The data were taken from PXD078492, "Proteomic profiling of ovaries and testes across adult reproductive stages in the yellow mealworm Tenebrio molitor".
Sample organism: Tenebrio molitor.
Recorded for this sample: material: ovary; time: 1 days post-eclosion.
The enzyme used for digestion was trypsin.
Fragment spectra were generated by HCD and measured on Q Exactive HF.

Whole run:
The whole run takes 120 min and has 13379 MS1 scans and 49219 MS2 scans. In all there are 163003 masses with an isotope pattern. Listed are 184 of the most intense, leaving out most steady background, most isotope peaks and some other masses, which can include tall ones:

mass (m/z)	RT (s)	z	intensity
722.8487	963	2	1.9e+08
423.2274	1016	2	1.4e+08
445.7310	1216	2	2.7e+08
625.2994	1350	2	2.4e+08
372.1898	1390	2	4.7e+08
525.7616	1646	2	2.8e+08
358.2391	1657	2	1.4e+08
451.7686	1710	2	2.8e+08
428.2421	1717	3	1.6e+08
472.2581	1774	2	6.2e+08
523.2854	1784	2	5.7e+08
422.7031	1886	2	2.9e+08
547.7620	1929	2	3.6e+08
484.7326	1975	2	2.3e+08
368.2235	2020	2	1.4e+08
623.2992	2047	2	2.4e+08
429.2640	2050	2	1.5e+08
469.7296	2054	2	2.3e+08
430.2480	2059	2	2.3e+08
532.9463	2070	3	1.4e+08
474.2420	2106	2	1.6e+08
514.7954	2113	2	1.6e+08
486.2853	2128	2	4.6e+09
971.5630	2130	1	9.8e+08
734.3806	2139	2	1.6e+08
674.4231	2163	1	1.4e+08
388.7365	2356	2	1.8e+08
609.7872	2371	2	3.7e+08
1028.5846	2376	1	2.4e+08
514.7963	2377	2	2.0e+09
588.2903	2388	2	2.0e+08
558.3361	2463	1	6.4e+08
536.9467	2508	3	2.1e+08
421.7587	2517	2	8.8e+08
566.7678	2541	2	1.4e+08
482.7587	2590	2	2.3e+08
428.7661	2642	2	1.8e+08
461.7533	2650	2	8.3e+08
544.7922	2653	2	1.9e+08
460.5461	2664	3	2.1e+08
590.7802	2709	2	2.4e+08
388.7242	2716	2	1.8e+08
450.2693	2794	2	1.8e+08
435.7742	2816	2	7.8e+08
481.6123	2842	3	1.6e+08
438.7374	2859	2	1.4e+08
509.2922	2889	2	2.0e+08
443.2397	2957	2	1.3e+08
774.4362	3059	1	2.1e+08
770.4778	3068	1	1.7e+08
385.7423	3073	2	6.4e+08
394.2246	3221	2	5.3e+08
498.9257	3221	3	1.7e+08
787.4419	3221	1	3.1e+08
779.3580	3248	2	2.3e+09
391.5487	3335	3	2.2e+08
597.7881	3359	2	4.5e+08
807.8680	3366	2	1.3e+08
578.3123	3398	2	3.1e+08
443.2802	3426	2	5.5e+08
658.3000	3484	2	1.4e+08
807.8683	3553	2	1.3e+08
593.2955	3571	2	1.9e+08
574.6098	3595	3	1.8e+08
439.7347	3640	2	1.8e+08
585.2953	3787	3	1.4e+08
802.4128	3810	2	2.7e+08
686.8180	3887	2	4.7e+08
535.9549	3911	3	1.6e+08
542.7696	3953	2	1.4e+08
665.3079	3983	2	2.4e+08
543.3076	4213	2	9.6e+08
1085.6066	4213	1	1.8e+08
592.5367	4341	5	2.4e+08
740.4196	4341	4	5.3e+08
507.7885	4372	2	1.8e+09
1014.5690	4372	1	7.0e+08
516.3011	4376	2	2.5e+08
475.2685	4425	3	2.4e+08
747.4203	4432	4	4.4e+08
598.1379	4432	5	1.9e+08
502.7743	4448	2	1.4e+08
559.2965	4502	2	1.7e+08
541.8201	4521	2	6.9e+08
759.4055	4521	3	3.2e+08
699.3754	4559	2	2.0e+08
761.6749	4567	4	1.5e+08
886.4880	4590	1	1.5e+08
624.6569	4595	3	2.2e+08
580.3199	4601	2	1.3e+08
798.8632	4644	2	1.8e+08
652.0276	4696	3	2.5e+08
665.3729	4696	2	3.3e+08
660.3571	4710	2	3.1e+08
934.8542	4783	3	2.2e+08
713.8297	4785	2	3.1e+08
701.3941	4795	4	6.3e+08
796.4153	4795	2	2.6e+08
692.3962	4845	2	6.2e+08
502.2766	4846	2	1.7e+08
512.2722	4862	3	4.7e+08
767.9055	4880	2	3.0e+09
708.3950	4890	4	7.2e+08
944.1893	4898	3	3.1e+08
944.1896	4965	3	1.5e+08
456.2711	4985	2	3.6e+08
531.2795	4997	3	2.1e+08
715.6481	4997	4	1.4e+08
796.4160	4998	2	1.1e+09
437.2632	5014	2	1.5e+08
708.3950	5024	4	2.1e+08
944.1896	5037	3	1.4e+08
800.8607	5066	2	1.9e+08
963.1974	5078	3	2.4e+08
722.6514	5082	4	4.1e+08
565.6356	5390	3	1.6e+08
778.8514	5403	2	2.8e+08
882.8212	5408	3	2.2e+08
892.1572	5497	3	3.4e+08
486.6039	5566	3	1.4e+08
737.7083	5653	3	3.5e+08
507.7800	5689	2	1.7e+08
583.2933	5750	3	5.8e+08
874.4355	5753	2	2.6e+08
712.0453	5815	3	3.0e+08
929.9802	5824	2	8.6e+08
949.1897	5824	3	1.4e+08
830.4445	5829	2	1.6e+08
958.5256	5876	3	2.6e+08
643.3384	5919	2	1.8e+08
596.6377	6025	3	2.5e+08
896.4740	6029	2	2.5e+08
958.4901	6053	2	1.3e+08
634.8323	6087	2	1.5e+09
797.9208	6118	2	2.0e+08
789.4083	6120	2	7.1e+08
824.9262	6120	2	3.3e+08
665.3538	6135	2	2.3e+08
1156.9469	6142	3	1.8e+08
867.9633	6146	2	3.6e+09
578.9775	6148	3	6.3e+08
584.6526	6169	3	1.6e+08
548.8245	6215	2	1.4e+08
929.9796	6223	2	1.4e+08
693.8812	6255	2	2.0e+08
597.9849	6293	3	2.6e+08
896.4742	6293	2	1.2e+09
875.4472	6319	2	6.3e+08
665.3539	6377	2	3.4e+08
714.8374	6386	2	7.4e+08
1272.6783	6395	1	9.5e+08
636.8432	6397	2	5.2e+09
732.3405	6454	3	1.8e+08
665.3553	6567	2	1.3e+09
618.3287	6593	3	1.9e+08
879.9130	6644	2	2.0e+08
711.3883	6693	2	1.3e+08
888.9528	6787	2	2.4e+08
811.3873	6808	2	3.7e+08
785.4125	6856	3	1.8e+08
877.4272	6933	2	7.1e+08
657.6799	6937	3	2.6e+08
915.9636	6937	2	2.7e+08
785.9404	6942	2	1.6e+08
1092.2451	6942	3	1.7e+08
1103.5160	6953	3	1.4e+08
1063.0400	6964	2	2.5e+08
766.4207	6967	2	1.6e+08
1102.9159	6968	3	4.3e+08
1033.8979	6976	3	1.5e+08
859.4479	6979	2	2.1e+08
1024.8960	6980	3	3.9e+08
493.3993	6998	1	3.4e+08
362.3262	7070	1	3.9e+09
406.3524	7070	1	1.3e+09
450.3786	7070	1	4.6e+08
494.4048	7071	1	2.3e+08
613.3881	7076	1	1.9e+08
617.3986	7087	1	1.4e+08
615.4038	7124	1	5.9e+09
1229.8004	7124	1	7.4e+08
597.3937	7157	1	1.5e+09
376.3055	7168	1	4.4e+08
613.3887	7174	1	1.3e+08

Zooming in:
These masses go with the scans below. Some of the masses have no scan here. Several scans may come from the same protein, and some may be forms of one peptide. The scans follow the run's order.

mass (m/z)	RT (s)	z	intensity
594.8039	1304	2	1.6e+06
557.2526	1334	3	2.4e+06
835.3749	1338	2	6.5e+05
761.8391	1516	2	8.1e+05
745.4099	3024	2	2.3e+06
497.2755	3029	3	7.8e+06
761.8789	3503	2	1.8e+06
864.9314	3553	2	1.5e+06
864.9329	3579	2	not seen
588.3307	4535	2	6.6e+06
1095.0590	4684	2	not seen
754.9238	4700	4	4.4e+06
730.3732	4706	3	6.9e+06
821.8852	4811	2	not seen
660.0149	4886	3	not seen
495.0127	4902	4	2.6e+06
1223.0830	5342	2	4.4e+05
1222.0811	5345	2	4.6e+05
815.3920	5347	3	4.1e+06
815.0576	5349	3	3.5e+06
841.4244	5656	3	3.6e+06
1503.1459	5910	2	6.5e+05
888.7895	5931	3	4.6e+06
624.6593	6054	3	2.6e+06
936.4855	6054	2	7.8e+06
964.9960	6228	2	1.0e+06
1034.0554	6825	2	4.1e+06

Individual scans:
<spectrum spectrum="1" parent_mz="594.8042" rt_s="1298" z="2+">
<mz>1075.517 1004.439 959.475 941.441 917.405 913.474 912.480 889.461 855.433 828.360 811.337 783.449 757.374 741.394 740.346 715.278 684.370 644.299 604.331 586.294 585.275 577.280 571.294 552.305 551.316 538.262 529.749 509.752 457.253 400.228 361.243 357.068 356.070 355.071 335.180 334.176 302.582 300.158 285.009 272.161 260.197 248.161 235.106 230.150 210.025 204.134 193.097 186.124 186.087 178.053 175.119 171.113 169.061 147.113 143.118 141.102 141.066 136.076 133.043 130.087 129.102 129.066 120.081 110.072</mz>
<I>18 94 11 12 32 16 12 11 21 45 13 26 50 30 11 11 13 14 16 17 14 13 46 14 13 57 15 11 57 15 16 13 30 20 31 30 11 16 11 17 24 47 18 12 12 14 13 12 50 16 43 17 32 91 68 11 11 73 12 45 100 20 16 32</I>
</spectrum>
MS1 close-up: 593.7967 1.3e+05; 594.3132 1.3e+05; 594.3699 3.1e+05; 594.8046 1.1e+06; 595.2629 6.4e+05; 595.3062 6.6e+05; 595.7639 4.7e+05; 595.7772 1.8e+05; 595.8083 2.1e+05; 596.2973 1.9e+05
Peptide: IGYNHQDITK
Match probability: 99%
Other candidates: -
Fragment annotation: imm. H = 110.072 | y1-18 = 129.102 | y1-17 = 130.087 | imm. Y = 136.076 | a2 = 143.118 | y1 = 147.113 | b2 = 171.113 | y2-18 = 230.150 | y2 = 248.161 | b3 = 334.176 | y3 = 361.243 | y8^2+ = 509.752 | y9-17^2+ = 529.749 | y9^2+ = 538.262 | b5 = 585.275 | p-17^2+ = 586.294 | y5 = 604.331 | y6 = 741.394 | b7-17 = 811.337 | b7 = 828.360 | y7 = 855.433 | b8 = 941.441 | y9 = 1075.517

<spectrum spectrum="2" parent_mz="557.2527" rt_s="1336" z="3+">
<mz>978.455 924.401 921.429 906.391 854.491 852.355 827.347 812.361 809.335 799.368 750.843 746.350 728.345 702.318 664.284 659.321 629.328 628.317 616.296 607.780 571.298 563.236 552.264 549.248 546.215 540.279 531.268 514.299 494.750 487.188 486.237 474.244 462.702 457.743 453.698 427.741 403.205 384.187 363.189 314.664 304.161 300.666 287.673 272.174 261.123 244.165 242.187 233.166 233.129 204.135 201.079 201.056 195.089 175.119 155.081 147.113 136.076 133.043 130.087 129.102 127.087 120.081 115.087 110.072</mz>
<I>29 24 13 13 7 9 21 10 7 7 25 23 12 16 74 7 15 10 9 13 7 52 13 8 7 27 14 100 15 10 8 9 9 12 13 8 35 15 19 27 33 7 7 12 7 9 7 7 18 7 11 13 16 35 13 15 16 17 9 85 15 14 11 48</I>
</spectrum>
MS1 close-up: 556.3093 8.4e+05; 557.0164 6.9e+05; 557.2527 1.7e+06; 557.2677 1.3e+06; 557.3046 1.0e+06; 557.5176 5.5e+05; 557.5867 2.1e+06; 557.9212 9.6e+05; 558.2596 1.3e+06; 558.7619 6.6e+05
Peptide: LKGEAC(cam)SPYTC(cam)GNGR
Match probability: 99%
Other candidates: -
Fragment annotation: imm. C(cam) = 133.043 | imm. Y = 136.076 | y1 = 175.119 | b2 = 242.187 | y4 = 403.205 | y8-18^2+ = 453.698 | y8^2+ = 462.702 | y5 = 563.236 | b6 = 659.321 | y6 = 664.284 | b7-18 = 728.345 | b7 = 746.350 | y7-18 = 809.335 | y7 = 827.347 | y8-18 = 906.391 | y8 = 924.401

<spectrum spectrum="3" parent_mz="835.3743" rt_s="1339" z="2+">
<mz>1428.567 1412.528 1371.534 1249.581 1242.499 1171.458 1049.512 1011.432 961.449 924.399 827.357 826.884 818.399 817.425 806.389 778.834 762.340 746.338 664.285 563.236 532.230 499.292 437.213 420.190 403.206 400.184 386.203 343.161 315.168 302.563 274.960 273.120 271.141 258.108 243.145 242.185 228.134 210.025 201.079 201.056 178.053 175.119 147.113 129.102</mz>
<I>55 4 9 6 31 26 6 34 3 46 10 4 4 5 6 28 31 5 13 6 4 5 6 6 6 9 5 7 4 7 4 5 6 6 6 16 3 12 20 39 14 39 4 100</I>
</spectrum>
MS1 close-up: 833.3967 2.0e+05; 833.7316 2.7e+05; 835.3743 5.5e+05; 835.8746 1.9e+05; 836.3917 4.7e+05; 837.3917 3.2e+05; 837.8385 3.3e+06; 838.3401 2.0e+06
The same neutral mass as scan 2, in a different charge state and at about the same time. The peaks in common include scan 2's b2, y1, y4, y5, y6, y7 and y8.
Peptide: LKGEAC(cam)SPYTC(cam)GNGR
Match probability: 99%
Other candidates: -
Fragment annotation: y1 = 175.119 | b2 = 242.185 | internal GEA = 258.108 | internal KGE = 315.168 | internal KGEA = 386.203 | y4 = 403.206 | b5 = 499.292 | y5 = 563.236 | y6 = 664.285 | y14^2+ = 778.834 | y7 = 827.357 | y8 = 924.399 | y9 = 1011.432 | y10 = 1171.458 | y11 = 1242.499 | y12 = 1371.534 | y13 = 1428.567

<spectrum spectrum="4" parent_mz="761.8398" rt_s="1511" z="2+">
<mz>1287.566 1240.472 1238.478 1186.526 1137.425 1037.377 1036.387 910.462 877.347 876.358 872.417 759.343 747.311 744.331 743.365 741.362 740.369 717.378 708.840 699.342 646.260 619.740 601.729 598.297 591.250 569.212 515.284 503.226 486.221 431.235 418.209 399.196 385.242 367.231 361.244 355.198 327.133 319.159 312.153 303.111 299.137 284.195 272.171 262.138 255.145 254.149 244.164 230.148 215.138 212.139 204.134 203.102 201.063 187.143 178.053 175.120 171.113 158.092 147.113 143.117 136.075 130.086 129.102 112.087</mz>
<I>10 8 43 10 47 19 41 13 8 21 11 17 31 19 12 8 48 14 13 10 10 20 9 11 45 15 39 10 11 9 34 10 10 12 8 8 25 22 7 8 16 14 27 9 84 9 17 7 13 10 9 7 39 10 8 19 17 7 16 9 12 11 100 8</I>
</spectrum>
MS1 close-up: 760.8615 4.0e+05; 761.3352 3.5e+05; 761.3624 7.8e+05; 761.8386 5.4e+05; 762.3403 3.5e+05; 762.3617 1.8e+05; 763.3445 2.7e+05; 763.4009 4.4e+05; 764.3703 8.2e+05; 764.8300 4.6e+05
Peptide: LGITTC(cam)ETC(cam)SHDK isolated at M+1
Match probability: 99%
Other candidates: -
Fragment annotation: y1-18 = 129.102 | y1-17 = 130.086 | a2 = 143.117 | y1 = 147.113 | b2 = 171.113 | y2 = 262.138 | b3 = 284.195 | b4-18 = 367.231 | b4 = 385.242 | y3 = 399.196 | y9^2+ = 569.212 | y10^2+ = 619.740 | y5 = 646.260 | y6 = 747.311 | y7 = 876.358 | y8 = 1036.387 | y9 = 1137.425 | y10 = 1238.478

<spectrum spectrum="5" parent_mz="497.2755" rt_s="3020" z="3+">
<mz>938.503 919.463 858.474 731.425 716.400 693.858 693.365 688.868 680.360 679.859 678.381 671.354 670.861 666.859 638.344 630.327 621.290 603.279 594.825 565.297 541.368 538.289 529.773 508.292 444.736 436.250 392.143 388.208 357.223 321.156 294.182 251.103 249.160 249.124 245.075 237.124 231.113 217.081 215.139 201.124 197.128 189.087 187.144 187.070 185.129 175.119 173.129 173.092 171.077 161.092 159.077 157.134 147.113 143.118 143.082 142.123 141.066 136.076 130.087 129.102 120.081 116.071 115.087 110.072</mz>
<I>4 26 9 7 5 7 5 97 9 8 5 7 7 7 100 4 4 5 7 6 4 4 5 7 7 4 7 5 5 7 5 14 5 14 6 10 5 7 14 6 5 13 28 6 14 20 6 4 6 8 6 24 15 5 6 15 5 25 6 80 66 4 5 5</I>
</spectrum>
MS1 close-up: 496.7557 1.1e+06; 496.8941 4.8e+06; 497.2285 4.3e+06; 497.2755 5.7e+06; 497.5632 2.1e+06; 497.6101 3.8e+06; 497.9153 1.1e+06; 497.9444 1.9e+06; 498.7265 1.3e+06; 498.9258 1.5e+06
Peptide: ITSLRPENAGIYR
Match probability: 99%
Other candidates: -
Fragment annotation: imm. Y = 136.076 | internal TS-28 = 161.092 | internal TS-18 = 171.077 | internal SL-28 = 173.129 | y1 = 175.119 | a2 = 187.144 | internal TS = 189.087 | b2-18 = 197.128 | internal SL = 201.124 | b2 = 215.139 | y2-17 = 321.156 | internal SLR = 357.223 | y4 = 508.292 | y9-17^2+ = 529.773 | y9^2+ = 538.289 | y10^2+ = 594.825 | y11^2+ = 638.344 | y12-18^2+ = 679.859 | y12-17^2+ = 680.360 | y12^2+ = 688.868 | y6 = 693.365 | y8 = 919.463

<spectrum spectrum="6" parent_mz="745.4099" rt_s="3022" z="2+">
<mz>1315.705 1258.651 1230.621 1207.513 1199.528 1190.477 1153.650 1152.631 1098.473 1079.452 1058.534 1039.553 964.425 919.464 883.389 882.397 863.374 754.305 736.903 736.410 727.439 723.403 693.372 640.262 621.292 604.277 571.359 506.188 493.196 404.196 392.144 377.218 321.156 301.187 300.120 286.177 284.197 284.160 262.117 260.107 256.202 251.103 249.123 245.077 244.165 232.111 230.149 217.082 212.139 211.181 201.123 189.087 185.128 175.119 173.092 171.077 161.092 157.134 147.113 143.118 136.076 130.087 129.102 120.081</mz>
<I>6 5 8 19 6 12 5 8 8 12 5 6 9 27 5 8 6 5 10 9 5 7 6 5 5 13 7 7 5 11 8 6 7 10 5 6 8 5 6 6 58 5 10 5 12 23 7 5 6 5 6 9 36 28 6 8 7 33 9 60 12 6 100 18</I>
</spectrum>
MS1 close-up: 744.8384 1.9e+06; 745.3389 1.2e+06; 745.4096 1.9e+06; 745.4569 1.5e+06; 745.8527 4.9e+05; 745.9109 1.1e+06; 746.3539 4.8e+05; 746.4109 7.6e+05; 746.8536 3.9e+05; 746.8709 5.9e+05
Same neutral mass as scan 5, in a different charge state and at about the same time. Recurring here: that scan's y1, y6 and y8.
Peptide: ITSLRPENAGIYR
Match probability: 90%
Other candidates: -
Fragment annotation: imm. Y = 136.076 | y1 = 175.119 | b3-18 = 284.160 | y2-17 = 321.156 | b5 = 571.359 | y6 = 693.372 | p-18^2+ = 736.410 | p-17^2+ = 736.903 | y8 = 919.464 | b10 = 1039.553 | y9-17 = 1058.534 | b11 = 1152.631 | y11-17 = 1258.651 | b12 = 1315.705

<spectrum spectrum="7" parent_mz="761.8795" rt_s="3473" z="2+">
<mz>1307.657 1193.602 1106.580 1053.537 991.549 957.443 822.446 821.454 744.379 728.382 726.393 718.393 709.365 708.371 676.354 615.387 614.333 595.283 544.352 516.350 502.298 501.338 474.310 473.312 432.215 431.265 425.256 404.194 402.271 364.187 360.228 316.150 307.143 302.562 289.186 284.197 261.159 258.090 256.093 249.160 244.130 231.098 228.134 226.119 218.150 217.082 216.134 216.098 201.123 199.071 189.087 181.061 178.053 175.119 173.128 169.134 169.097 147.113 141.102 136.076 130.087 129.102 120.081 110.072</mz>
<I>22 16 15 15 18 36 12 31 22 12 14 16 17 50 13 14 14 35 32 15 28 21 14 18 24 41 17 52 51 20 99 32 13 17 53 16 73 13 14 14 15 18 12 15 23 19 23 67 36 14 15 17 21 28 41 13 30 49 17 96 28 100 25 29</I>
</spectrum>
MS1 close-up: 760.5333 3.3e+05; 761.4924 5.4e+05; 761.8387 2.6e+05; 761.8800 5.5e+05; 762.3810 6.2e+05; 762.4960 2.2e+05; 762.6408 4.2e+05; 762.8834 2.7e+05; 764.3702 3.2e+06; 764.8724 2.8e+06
Peptide: SQNSDGLILYNGNK
Match probability: 99%
Other candidates: -
Fragment annotation: y1-18 = 129.102 | y1-17 = 130.087 | imm. Y = 136.076 | y1 = 147.113 | b2-17 = 199.071 | b2 = 216.098 | y2-17 = 244.130 | y2 = 261.159 | internal GLI = 284.197 | y4 = 432.215 | y5 = 595.283 | y6 = 708.371 | y13-18^2+ = 709.365 | y7 = 821.454 | y9 = 991.549 | y10 = 1106.580 | y11 = 1193.602 | y12 = 1307.657

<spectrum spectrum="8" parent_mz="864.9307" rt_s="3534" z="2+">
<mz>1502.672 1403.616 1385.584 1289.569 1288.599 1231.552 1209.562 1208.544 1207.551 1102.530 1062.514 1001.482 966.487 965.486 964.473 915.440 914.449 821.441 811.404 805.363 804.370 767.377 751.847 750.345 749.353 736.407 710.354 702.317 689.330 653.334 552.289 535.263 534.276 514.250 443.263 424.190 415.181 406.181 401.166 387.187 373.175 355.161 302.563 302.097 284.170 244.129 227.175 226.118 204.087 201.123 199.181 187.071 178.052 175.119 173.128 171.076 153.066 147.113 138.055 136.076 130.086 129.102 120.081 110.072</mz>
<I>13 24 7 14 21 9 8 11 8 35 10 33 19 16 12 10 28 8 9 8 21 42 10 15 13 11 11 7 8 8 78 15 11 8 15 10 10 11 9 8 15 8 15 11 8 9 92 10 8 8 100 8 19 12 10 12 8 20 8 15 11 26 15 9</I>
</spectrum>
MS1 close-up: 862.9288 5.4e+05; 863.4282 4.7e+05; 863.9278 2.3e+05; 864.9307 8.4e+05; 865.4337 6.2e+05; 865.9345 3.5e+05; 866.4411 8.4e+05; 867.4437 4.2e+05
Peptide: LIVDGETSFGGTPGNHK
Match probability: 99%
Other candidates: -
Fragment annotation: imm. H = 110.072 | imm. F = 120.081 | y1-18 = 129.102 | y1-17 = 130.086 | y1 = 147.113 | internal GE = 187.071 | a2 = 199.181 | b2 = 227.175 | y2 = 284.170 | internal DGE = 302.097 | internal VDGE = 401.166 | internal PGNH = 406.181 | y5-17 = 535.263 | y5 = 552.289 | y6 = 653.334 | y14^2+ = 702.317 | y7 = 710.354 | y8-17 = 750.345 | y15^2+ = 751.847 | y8 = 767.377 | y9 = 914.449 | y10 = 1001.482 | y11 = 1102.530 | y12 = 1231.552 | y13 = 1288.599 | y14-18 = 1385.584 | y14 = 1403.616 | y15 = 1502.672

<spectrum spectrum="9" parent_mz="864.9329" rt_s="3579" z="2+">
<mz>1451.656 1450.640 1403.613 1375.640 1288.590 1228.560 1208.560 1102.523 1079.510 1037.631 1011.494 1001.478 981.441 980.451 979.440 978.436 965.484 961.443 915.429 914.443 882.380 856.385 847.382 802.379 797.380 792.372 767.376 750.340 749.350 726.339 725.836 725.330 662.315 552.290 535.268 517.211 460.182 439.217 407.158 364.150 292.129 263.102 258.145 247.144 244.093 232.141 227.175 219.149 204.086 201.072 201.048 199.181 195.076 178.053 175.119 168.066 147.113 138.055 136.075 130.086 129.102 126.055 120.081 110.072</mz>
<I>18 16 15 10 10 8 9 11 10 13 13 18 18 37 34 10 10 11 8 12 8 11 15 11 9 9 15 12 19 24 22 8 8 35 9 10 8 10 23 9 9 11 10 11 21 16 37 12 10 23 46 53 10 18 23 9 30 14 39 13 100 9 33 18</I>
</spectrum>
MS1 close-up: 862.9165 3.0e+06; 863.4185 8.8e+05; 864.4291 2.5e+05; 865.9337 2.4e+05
The same precursor as scan 8. Shared peaks include scan 8's y1, y5, y8, y9, y10, y11, y13 and y14.
Peptide: LIVDGETSFGGTPGNHK
Match probability: 99%
Other candidates: -
Fragment annotation: imm. H = 110.072 | imm. F = 120.081 | y1-18 = 129.102 | y1-17 = 130.086 | y1 = 147.113 | a2 = 199.181 | b2 = 227.175 | internal SFG = 292.129 | y5-17 = 535.268 | y5 = 552.290 | y8-17 = 750.340 | y8 = 767.376 | y9 = 914.443 | y10 = 1001.478 | y11 = 1102.523 | y13 = 1288.590 | y14 = 1403.613

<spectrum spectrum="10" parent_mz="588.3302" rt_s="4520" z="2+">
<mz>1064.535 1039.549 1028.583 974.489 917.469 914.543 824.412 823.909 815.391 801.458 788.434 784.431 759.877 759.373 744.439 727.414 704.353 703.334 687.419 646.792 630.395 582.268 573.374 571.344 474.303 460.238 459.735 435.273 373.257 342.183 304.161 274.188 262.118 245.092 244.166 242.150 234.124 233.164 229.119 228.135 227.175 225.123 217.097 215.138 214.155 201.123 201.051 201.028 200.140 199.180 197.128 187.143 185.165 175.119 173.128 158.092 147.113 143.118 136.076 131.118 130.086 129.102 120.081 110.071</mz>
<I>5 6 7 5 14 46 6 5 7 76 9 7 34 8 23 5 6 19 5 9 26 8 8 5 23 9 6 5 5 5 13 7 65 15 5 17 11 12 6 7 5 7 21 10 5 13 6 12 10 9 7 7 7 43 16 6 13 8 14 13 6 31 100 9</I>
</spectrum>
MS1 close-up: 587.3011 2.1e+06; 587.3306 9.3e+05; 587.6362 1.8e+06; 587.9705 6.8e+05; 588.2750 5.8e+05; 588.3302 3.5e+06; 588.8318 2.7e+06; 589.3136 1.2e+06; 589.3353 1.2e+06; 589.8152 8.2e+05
Peptide: FNLGNGVTVVR
Match probability: 99%
Other candidates: -
Fragment annotation: imm. F = 120.081 | y1-17 = 158.092 | internal VT-28 = 173.128 | y1 = 175.119 | internal NL-28 = 200.140 | internal VT = 201.123 | internal NL = 228.135 | a2 = 234.124 | b2-17 = 245.092 | b2 = 262.118 | y2 = 274.188 | y3 = 373.257 | y4 = 474.303 | y5 = 573.374 | y6 = 630.395 | y7-17 = 727.414 | y7 = 744.439 | y8-17 = 784.431 | y8 = 801.458 | y9 = 914.543 | y10 = 1028.583

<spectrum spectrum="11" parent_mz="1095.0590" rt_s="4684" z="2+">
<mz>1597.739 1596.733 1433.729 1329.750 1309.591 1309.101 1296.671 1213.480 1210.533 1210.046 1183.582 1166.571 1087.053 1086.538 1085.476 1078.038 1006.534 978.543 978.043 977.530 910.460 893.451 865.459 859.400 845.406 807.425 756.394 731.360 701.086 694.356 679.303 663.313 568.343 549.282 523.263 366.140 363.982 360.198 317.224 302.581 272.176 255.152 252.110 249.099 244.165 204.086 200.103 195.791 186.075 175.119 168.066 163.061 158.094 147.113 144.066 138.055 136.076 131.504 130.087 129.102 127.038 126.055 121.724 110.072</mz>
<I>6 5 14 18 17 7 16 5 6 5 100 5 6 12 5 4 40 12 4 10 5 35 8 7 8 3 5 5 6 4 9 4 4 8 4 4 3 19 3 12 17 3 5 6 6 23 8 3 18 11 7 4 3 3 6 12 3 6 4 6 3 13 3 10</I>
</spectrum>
Peptide: AQIGGESLHIPNLQQQDQGR
Match probability: 90%
Other candidates: -
Fragment annotation: imm. H = 110.072 | y1-17 = 158.094 | y1 = 175.119 | b2 = 200.103 | y3 = 360.198 | b8 = 756.394 | y7 = 859.400 | a9 = 865.459 | b9 = 893.451 | y16^2+ = 910.460 | a10 = 978.543 | b10 = 1006.534 | y9 = 1086.538 | y10-17 = 1166.571 | y10 = 1183.582 | y11 = 1296.671 | y12 = 1433.729

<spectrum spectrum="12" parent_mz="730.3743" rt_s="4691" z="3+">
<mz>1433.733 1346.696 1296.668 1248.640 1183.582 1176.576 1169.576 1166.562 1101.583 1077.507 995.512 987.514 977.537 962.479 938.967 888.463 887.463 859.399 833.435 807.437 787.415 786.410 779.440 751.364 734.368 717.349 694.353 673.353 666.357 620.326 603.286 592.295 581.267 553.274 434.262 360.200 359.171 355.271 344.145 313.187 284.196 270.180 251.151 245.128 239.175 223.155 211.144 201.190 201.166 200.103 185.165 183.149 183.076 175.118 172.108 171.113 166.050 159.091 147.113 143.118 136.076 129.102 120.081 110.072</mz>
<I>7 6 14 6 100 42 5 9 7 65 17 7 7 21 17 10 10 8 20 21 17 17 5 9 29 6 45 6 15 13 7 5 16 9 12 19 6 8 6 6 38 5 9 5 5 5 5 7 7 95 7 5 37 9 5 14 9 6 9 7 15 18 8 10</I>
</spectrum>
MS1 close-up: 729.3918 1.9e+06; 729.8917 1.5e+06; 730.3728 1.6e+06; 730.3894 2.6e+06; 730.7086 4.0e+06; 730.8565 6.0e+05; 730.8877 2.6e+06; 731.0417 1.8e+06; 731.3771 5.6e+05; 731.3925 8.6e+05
The same neutral mass as scan 11, at another charge and at about the same time. Recurring here: that scan's b2, y1, y3, y7, y10, y11 and y12.
Peptide: AQIGGESLHIPNLQQQDQGR
Match probability: 90%
Other candidates: -
Fragment annotation: imm. H = 110.072 | a2 = 172.108 | y1 = 175.118 | b2-17 = 183.076 | b2 = 200.103 | b3 = 313.187 | y3 = 360.200 | y10^2+ = 592.295 | y5 = 603.286 | y7 = 859.399 | y17^2+ = 938.967 | y18^2+ = 995.512 | y10-17 = 1166.562 | y10 = 1183.582 | y11 = 1296.668 | y12 = 1433.733

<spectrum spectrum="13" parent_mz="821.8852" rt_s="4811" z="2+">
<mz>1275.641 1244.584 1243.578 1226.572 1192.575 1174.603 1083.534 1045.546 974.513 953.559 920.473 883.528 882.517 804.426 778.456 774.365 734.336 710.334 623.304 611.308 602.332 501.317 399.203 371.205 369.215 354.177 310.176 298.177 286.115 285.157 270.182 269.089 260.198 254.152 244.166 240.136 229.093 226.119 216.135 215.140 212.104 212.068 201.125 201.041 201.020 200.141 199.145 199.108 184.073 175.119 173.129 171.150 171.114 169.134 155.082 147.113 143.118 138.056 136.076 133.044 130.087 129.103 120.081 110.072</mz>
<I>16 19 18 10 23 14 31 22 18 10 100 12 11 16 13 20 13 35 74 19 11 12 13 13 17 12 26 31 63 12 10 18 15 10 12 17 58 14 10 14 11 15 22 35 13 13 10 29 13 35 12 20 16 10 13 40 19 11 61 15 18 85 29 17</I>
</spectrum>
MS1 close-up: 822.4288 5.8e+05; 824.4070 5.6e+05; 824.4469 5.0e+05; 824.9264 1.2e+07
Peptide: NNGLC(cam)YPLSPTDYK isolated at M+1
Match probability: 99%
Other candidates: -
Fragment annotation: y1-18 = 129.103 | y1-17 = 130.087 | imm. C(cam) = 133.044 | imm. Y = 136.076 | y1 = 147.113 | b2-17 = 212.068 | b2 = 229.093 | b3-17 = 269.089 | internal NGL = 285.157 | b3 = 286.115 | internal PLS = 298.177 | y2 = 310.176 | a4 = 371.205 | b4 = 399.203 | internal PLSPTD = 611.308 | y5 = 623.304 | y6 = 710.334 | y8 = 920.473 | y9 = 1083.534 | y10 = 1243.578 | y10 M+1 = 1244.584

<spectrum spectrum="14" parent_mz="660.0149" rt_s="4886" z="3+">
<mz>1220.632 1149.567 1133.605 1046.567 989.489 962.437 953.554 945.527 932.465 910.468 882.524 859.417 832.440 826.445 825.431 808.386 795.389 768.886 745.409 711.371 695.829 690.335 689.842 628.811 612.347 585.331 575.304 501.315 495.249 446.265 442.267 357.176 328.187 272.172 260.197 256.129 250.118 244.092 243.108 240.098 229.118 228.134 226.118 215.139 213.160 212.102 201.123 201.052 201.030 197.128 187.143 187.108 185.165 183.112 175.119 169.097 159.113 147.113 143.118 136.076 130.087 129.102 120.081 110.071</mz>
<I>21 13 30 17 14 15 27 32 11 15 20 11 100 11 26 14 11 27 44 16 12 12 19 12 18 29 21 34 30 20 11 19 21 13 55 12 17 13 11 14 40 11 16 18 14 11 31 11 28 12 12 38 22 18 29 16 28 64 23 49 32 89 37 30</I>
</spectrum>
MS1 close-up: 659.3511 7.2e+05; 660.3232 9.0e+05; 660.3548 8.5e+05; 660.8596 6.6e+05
Peptide: LDVIDHDVRDEAPLEIK isolated at M+1
Match probability: 99%
Other candidates: -
Fragment annotation: imm. H = 110.071 | y1-18 = 129.102 | y1-17 = 130.087 | y1 = 147.113 | a2 = 201.123 | b2 = 229.118 | y2 = 260.197 | b3 = 328.187 | y10^2+ = 585.331 | b12^2+ = 689.842 | y12^2+ = 711.371 | y13^2+ = 768.886 | b7 = 808.386 | y14^2+ = 825.431 | b15^2+ = 859.417 | y16^2+ = 932.465

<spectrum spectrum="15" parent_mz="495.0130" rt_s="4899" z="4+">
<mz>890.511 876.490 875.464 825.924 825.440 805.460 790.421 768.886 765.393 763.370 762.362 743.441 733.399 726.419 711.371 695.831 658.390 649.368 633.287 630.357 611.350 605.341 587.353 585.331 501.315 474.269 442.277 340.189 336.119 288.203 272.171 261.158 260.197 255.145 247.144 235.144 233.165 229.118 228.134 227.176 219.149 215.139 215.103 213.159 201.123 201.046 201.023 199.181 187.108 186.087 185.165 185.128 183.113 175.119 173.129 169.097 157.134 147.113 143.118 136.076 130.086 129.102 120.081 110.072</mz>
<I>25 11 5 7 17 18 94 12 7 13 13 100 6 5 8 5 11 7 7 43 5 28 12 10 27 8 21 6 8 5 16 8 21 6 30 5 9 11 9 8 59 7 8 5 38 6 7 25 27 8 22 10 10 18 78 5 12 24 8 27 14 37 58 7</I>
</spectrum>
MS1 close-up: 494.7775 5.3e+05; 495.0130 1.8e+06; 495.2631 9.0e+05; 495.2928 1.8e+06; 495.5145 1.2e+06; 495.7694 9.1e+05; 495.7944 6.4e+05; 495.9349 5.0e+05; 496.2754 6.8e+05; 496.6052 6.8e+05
Peptide: LDVIDHDVRDEAPLEIK
Match probability: 90%
Other candidates: -
Fragment annotation: imm. H = 110.072 | y1-18 = 129.102 | y1-17 = 130.086 | y1 = 147.113 | a2 = 201.123 | b2 = 229.118 | y2 = 260.197 | y10^2+ = 585.331 | y12^2+ = 711.371 | y13^2+ = 768.886
Apparently also in the isolation window: VFLENVIR, 2+, precursor 495.29. Ions: y1 = 175.119 | b2 = 247.144 | y2 = 288.203 | y4 = 501.315 | y5 = 630.357 | y6 = 743.441 | y7 = 890.511

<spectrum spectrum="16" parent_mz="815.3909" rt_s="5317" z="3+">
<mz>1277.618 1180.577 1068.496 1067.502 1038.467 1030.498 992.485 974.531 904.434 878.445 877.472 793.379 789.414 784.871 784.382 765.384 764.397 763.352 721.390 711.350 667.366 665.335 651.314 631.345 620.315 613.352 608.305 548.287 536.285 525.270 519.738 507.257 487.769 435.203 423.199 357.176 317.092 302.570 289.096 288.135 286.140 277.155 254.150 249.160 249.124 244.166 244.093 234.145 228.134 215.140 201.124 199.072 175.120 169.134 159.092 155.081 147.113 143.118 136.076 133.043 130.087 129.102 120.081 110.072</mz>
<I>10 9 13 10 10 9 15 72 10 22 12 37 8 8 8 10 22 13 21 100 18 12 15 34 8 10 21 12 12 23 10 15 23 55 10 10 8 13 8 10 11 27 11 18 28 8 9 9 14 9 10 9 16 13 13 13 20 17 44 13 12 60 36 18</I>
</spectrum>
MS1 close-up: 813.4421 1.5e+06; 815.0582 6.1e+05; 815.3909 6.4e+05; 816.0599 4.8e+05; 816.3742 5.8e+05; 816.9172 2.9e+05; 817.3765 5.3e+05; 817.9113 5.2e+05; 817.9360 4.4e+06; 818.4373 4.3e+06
Peptide: VGEHIDINC(cam)QSSEPGVITSWSK isolated at M+1
Match probability: 99%
Other candidates: -
Fragment annotation: imm. H = 110.072 | a2 = 129.102 | y1-17 = 130.087 | imm. C(cam) = 133.043 | y1 = 147.113 | imm. W = 159.092 | y2 = 234.145 | internal PGV = 254.150 | b3 = 286.140 | b4 = 423.199 | y9^2+ = 487.769 | y4 = 507.257 | b9^2+ = 519.738 | b5 = 536.285 | y5 = 608.305 | b6 = 651.314 | y6 = 721.390 | b7 = 764.397 | y8 = 877.472 | b8 = 878.445 | y9 = 974.531 | b9 = 1038.467

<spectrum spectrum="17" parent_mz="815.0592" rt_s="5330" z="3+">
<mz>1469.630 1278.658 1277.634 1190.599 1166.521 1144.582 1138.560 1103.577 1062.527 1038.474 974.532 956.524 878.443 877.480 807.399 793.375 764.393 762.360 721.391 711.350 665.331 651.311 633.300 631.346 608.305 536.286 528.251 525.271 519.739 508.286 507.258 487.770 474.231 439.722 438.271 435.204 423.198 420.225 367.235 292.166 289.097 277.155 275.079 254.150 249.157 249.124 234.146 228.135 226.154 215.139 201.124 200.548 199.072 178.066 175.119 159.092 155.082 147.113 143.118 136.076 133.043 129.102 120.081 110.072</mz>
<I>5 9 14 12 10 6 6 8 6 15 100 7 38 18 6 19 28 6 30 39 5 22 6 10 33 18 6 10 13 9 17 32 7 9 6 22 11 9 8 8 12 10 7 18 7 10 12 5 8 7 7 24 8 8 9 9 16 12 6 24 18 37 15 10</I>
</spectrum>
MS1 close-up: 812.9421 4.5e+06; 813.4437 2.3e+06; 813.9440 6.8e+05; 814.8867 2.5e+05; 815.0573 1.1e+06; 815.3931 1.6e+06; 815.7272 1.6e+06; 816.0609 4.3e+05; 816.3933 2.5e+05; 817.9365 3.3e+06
Peptide: VGEHIDINC(cam)QSSEPGVITSWSK
Match probability: 99%
Other candidates: -
Fragment annotation: imm. H = 110.072 | a2 = 129.102 | imm. C(cam) = 133.043 | y1 = 147.113 | internal PG = 155.082 | imm. W = 159.092 | internal IT = 215.139 | internal IN = 228.135 | y2 = 234.146 | internal PGV = 254.150 | internal NC(cam) = 275.079 | internal C(cam)Q = 289.097 | internal PGVI = 367.235 | y3 = 420.225 | b4 = 423.198 | b8^2+ = 439.722 | y9^2+ = 487.770 | y4 = 507.258 | a5 = 508.286 | b9^2+ = 519.739 | b5 = 536.286 | y5 = 608.305 | b6-18 = 633.300 | b6 = 651.311 | y6 = 721.391 | b7 = 764.393 | y8 = 877.480 | b8 = 878.443 | y9-18 = 956.524 | y9 = 974.532 | b9 = 1038.474 | y10 = 1103.577 | b10 = 1166.521 | y11 = 1190.599 | y12 = 1277.634 | b13 = 1469.630

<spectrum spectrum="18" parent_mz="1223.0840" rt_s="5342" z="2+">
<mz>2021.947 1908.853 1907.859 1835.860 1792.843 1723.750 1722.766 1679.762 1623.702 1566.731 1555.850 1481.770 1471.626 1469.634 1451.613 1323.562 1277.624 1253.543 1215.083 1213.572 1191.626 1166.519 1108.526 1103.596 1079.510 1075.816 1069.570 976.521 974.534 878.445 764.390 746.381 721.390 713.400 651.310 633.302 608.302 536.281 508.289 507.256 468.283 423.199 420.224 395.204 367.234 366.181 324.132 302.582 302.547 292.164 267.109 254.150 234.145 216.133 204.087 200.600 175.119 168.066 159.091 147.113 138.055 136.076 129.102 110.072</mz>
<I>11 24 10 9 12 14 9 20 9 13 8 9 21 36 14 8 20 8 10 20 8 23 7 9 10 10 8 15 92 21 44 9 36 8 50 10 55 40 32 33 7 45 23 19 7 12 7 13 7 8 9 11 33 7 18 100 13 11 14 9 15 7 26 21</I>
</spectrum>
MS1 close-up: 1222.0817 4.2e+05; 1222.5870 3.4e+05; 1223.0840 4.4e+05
Peptide: VGEHIDINC(cam)QSSEPGVITSWSK isolated at M+2
Match probability: 99%
Other candidates: -
Fragment annotation: imm. H = 110.072 | a2 = 129.102 | y1 = 147.113 | imm. W = 159.091 | y2-18 = 216.133 | y2 = 234.145 | internal PGV = 254.150 | internal EH = 267.109 | internal GEH = 324.132 | internal PGVI = 367.234 | a4 = 395.204 | y3 = 420.224 | b4 = 423.199 | internal PGVIT = 468.283 | y4 = 507.256 | a5 = 508.289 | b5 = 536.281 | y5 = 608.302 | b6-18 = 633.302 | b6 = 651.310 | y6 = 721.390 | b7-18 = 746.381 | b7 = 764.390 | b8 = 878.445 | y9 = 974.534 | y19^2+ = 1079.510 | b10 = 1166.519 | p-17^2+ = 1213.572 | b11 = 1253.543 | y12 = 1277.624 | b12-17 = 1323.562 | b13-18 = 1451.613 | b13 = 1469.634 | b15 = 1623.702 | y15 = 1679.762 | b16 = 1722.766 | y16 = 1792.843 | b17 = 1835.860 | y17 = 1907.859 | y17 M+1 = 1908.853

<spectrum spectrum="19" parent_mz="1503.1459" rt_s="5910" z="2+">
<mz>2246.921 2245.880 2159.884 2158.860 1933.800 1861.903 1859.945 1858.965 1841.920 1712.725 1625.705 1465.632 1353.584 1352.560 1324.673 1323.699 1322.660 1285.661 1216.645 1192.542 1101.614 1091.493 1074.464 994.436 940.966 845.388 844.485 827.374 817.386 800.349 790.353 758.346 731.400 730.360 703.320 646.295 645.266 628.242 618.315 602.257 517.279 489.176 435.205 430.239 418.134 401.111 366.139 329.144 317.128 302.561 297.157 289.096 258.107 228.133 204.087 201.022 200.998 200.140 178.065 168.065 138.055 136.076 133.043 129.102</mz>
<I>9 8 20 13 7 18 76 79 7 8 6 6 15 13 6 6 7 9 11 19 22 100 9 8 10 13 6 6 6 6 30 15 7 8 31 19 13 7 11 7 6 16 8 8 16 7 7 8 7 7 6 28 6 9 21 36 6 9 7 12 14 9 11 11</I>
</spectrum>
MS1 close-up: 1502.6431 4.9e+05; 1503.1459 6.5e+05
Peptide: GVC(cam)QEALSPEGYSC(cam)IC(cam)TPGFSGPNC(cam)QK isolated at M+2
Match probability: 99%
Other candidates: -
Fragment annotation: a2 = 129.102 | imm. C(cam) = 133.043 | imm. Y = 136.076 | b3 = 317.128 | internal QEA = 329.144 | y3 = 435.205 | internal C(cam)QEA = 489.176 | b6-17 = 628.242 | b6 = 645.266 | y5 = 646.295 | y6 = 703.320 | a7 = 730.360 | b7 = 758.346 | y7 = 790.353 | a8 = 817.386 | b8-18 = 827.374 | b8 = 845.388 | y9 = 994.436 | y10-17 = 1074.464 | y10 = 1091.493 | y11 = 1192.542 | y12 = 1352.560 | y13 = 1465.632 | y14 = 1625.705 | y15 = 1712.725 | y19 = 2158.860

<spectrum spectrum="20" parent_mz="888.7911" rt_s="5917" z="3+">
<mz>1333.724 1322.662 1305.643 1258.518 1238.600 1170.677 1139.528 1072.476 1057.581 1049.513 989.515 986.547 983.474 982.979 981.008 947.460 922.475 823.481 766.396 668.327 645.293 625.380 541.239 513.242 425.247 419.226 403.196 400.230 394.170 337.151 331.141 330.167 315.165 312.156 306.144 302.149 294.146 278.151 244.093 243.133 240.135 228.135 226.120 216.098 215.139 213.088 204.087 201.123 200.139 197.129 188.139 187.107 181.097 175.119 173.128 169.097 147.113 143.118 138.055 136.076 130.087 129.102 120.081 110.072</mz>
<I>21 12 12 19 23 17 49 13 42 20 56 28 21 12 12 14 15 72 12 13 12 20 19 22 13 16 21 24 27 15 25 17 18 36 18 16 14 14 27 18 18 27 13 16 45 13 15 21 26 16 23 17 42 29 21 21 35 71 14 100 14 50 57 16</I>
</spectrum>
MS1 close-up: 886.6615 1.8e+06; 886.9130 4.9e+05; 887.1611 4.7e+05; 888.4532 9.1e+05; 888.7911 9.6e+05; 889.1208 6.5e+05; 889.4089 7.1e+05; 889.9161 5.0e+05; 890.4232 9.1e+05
Peptide: EISINEPAFSNGAYIAYPTPKPQR isolated at M+1
Match probability: 90%
Other candidates: -
Fragment annotation: imm. F = 120.081 | imm. Y = 136.076 | internal PA = 169.097 | internal IS-28 = 173.128 | y1 = 175.119 | internal IN-28 = 200.139 | internal IS = 201.123 | a2 = 215.139 | internal NE-28 = 216.098 | internal PQ = 226.120 | internal IN = 228.135 | b2 = 243.133 | internal NE = 244.093 | internal AFS = 306.144 | b3-18 = 312.156 | internal SIN = 315.165 | b3 = 330.167 | y3 = 400.230 | internal PAFS = 403.196 | y5 = 625.380 | b6-18 = 668.327 | y7 = 823.481 | y18-17^2+ = 981.008 | y8 = 986.547 | y18^2+ = 989.515 | y9 = 1057.581 | y10 = 1170.677 | y11 = 1333.724

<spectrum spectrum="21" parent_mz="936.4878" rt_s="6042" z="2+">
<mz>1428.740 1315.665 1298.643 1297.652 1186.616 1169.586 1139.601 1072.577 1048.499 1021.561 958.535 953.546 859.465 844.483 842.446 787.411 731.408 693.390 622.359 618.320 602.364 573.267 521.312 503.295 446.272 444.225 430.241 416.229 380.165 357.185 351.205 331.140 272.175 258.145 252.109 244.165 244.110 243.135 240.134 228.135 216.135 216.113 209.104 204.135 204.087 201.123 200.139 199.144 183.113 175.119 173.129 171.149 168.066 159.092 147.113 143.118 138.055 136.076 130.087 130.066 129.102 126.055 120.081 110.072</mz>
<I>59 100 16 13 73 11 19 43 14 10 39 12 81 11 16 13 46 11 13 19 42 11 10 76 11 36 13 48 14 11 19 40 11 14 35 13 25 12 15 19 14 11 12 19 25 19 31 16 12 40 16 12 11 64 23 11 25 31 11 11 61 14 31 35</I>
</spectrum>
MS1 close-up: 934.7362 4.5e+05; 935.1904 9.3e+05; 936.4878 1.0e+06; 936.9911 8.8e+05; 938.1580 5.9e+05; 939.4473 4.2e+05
Peptide: LSGWLENNVQEVGGTLR
Match probability: 99%
Other candidates: -
Fragment annotation: imm. W = 159.092 | a2 = 173.129 | y1 = 175.119 | b2-18 = 183.113 | internal VQ-28 = 200.139 | b2 = 201.123 | internal GW-28 = 216.113 | internal VQ = 228.135 | b3-18 = 240.134 | internal LE = 243.135 | internal GW = 244.110 | b3 = 258.145 | internal SGW = 331.140 | a4 = 416.229 | y8^2+ = 430.241 | b4 = 444.225 | y4 = 446.272 | y5 = 503.295 | y6 = 602.364 | y7 = 731.408 | y8-17 = 842.446 | y8 = 859.465 | y9 = 958.535 | y10 = 1072.577 | y11-17 = 1169.586 | y11 = 1186.616 | y12-18 = 1297.652 | y12-17 = 1298.643 | y12 = 1315.665 | y13 = 1428.740

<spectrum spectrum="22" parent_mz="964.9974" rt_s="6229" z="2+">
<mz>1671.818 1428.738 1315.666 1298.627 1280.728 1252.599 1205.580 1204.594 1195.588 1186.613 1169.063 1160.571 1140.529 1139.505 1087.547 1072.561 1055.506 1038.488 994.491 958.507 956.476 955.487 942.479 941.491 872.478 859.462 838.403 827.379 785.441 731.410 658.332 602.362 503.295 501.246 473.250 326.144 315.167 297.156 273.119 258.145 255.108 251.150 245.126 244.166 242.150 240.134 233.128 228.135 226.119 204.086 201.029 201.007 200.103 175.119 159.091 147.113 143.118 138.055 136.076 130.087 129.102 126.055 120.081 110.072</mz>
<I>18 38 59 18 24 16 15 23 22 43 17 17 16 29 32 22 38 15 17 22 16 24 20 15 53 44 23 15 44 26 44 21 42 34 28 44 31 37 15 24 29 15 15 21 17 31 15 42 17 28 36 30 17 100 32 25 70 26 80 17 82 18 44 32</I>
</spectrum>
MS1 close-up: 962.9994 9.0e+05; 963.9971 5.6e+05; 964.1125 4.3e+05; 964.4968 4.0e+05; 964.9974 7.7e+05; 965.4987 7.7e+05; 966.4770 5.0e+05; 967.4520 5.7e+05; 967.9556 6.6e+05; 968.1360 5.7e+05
Relative to scan 21, the neutral mass is about 57.02 Da heavier. The peaks in common include scan 21's y5, y6, y7, y8, y10, y11, y12 and y13. Shifted by that mass: that scan's b2 to 258.145, b3 to 315.167, b4 to 501.246.
Peptide: (cam)-LSGWLENNVQEVGGTLR
Match probability: 65%
Other candidates: -
Fragment annotation: a1 = 143.118 | imm. W = 159.091 | y1 = 175.119 | b2-18 = 240.134 | b2 = 258.145 | b3-18 = 297.156 | b3 = 315.167 | a4 = 473.250 | b4 = 501.246 | y5 = 503.295 | y6 = 602.362 | y12^2+ = 658.332 | y7 = 731.410 | y8 = 859.462 | y9-17 = 941.491 | p-17^2+ = 956.476 | y10 = 1072.561 | y11 = 1186.613 | y12-17 = 1298.627 | y12 = 1315.666 | y13 = 1428.738 | y15 = 1671.818

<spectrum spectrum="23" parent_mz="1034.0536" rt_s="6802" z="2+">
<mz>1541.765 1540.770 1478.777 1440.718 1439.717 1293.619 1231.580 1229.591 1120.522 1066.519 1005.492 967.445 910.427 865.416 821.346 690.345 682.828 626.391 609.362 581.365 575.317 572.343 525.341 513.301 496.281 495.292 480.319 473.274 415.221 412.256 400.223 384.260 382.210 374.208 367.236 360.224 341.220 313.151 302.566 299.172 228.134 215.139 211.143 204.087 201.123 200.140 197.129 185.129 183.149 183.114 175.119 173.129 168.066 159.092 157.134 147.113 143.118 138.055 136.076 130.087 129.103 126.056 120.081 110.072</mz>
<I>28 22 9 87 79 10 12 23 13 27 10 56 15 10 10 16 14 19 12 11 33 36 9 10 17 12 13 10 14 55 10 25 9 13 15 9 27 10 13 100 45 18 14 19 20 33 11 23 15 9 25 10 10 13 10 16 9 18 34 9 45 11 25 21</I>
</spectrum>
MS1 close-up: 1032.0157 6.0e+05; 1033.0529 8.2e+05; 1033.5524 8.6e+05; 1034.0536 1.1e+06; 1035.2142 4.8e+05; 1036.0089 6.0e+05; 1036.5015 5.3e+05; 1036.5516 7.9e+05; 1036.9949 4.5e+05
Peptide: ALNLLTPLYVGGYDSQNVK isolated at M+2
Match probability: 99%
Other candidates: -
Fragment annotation: y1-18 = 129.103 | y1-17 = 130.087 | imm. Y = 136.076 | y1 = 147.113 | a2 = 157.134 | internal PL-28 = 183.149 | b2 = 185.129 | internal LT-18 = 197.129 | internal LN-28 = 200.140 | internal PL = 211.143 | internal LT = 215.139 | internal LN = 228.134 | b3 = 299.172 | internal LNL = 341.220 | y3 = 360.224 | internal PLY = 374.208 | a4 = 384.260 | b4 = 412.256 | internal PLYV = 473.274 | b5 = 525.341 | y5 = 575.317 | b6-17 = 609.362 | b6 = 626.391 | y6 = 690.345 | y8 = 910.427 | y9 = 967.445 | y10 = 1066.519 | y11 = 1229.591 | y13 = 1439.717 | y13 M+1 = 1440.718 | y14 = 1540.770 | y14 M+1 = 1541.765

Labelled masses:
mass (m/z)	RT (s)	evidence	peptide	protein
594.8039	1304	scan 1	IGYNHQDITK	Basement membrane-specific heparan sulfate proteoglycan core protein (A0A8J6HA11)
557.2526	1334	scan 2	LKGEAC(cam)SPYTC(cam)GNGR	Basement membrane-specific heparan sulfate proteoglycan core protein (A0A8J6HA11)
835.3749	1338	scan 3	LKGEAC(cam)SPYTC(cam)GNGR	Basement membrane-specific heparan sulfate proteoglycan core protein (A0A8J6HA11)
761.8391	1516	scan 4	LGITTC(cam)ETC(cam)SHDK isolated at M+1	Basement membrane-specific heparan sulfate proteoglycan core protein (A0A8J6HA11)
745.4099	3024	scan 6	ITSLRPENAGIYR	Basement membrane-specific heparan sulfate proteoglycan core protein (A0A8J6HA11)
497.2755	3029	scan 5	ITSLRPENAGIYR	Basement membrane-specific heparan sulfate proteoglycan core protein (A0A8J6HA11)
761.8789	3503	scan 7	SQNSDGLILYNGNK	Basement membrane-specific heparan sulfate proteoglycan core protein (A0A8J6HA11)
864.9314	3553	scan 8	LIVDGETSFGGTPGNHK	Basement membrane-specific heparan sulfate proteoglycan core protein (A0A8J6HA11)
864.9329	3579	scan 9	LIVDGETSFGGTPGNHK	Basement membrane-specific heparan sulfate proteoglycan core protein (A0A8J6HA11)
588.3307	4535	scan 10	FNLGNGVTVVR	Basement membrane-specific heparan sulfate proteoglycan core protein (A0A8J6HA11)
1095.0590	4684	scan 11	AQIGGESLHIPNLQQQDQGR	Basement membrane-specific heparan sulfate proteoglycan core protein (A0A8J6HA11)
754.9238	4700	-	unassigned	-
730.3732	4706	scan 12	AQIGGESLHIPNLQQQDQGR	Basement membrane-specific heparan sulfate proteoglycan core protein (A0A8J6HA11)
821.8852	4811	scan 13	NNGLC(cam)YPLSPTDYK isolated at M+1	Basement membrane-specific heparan sulfate proteoglycan core protein (A0A8J6HA11)
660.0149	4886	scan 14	LDVIDHDVRDEAPLEIK isolated at M+1	Basement membrane-specific heparan sulfate proteoglycan core protein (A0A8J6HA11)
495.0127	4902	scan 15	LDVIDHDVRDEAPLEIK	Basement membrane-specific heparan sulfate proteoglycan core protein (A0A8J6HA11)
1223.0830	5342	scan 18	VGEHIDINC(cam)QSSEPGVITSWSK isolated at M+2	Basement membrane-specific heparan sulfate proteoglycan core protein (A0A8J6HA11)
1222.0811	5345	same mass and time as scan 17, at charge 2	VGEHIDINC(cam)QSSEPGVITSWSK	Basement membrane-specific heparan sulfate proteoglycan core protein (A0A8J6HA11)
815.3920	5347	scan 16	VGEHIDINC(cam)QSSEPGVITSWSK isolated at M+1	Basement membrane-specific heparan sulfate proteoglycan core protein (A0A8J6HA11)
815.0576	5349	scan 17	VGEHIDINC(cam)QSSEPGVITSWSK	Basement membrane-specific heparan sulfate proteoglycan core protein (A0A8J6HA11)
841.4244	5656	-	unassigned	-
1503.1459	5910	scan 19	GVC(cam)QEALSPEGYSC(cam)IC(cam)TPGFSGPNC(cam)QK isolated at M+2	Basement membrane-specific heparan sulfate proteoglycan core protein (A0A8J6HA11)
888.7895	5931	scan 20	EISINEPAFSNGAYIAYPTPKPQR isolated at M+1	Basement membrane-specific heparan sulfate proteoglycan core protein (A0A8J6HA11)
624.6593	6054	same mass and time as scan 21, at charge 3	LSGWLENNVQEVGGTLR	Basement membrane-specific heparan sulfate proteoglycan core protein (A0A8J6HA11)
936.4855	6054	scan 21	LSGWLENNVQEVGGTLR	Basement membrane-specific heparan sulfate proteoglycan core protein (A0A8J6HA11)
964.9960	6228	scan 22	(cam)-LSGWLENNVQEVGGTLR (uncertain)	Basement membrane-specific heparan sulfate proteoglycan core protein (A0A8J6HA11), if the peptide is right
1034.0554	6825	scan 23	ALNLLTPLYVGGYDSQNVK isolated at M+2	Basement membrane-specific heparan sulfate proteoglycan core protein (A0A8J6HA11)

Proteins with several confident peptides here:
- Scans 1, 2, 3, 4, 5, 6, 7, 8, 9, 10, 11, 12, 13, 14, 15, 16, 17, 18, 19, 20, 21 and 23: 15 peptides of Basement membrane-specific heparan sulfate proteoglycan core protein (GEV33_012193, A0A8J6HA11). These scans cover residues 2806-2825, 2916-2967, 2983-2999, 3108-3121, 3143-3153, 3232-3241, 3247-3259, 3264-3305, 3329-3352, 3431-3466 and 3546-3559 of its 4231 residues. Scan 22 may belong here too.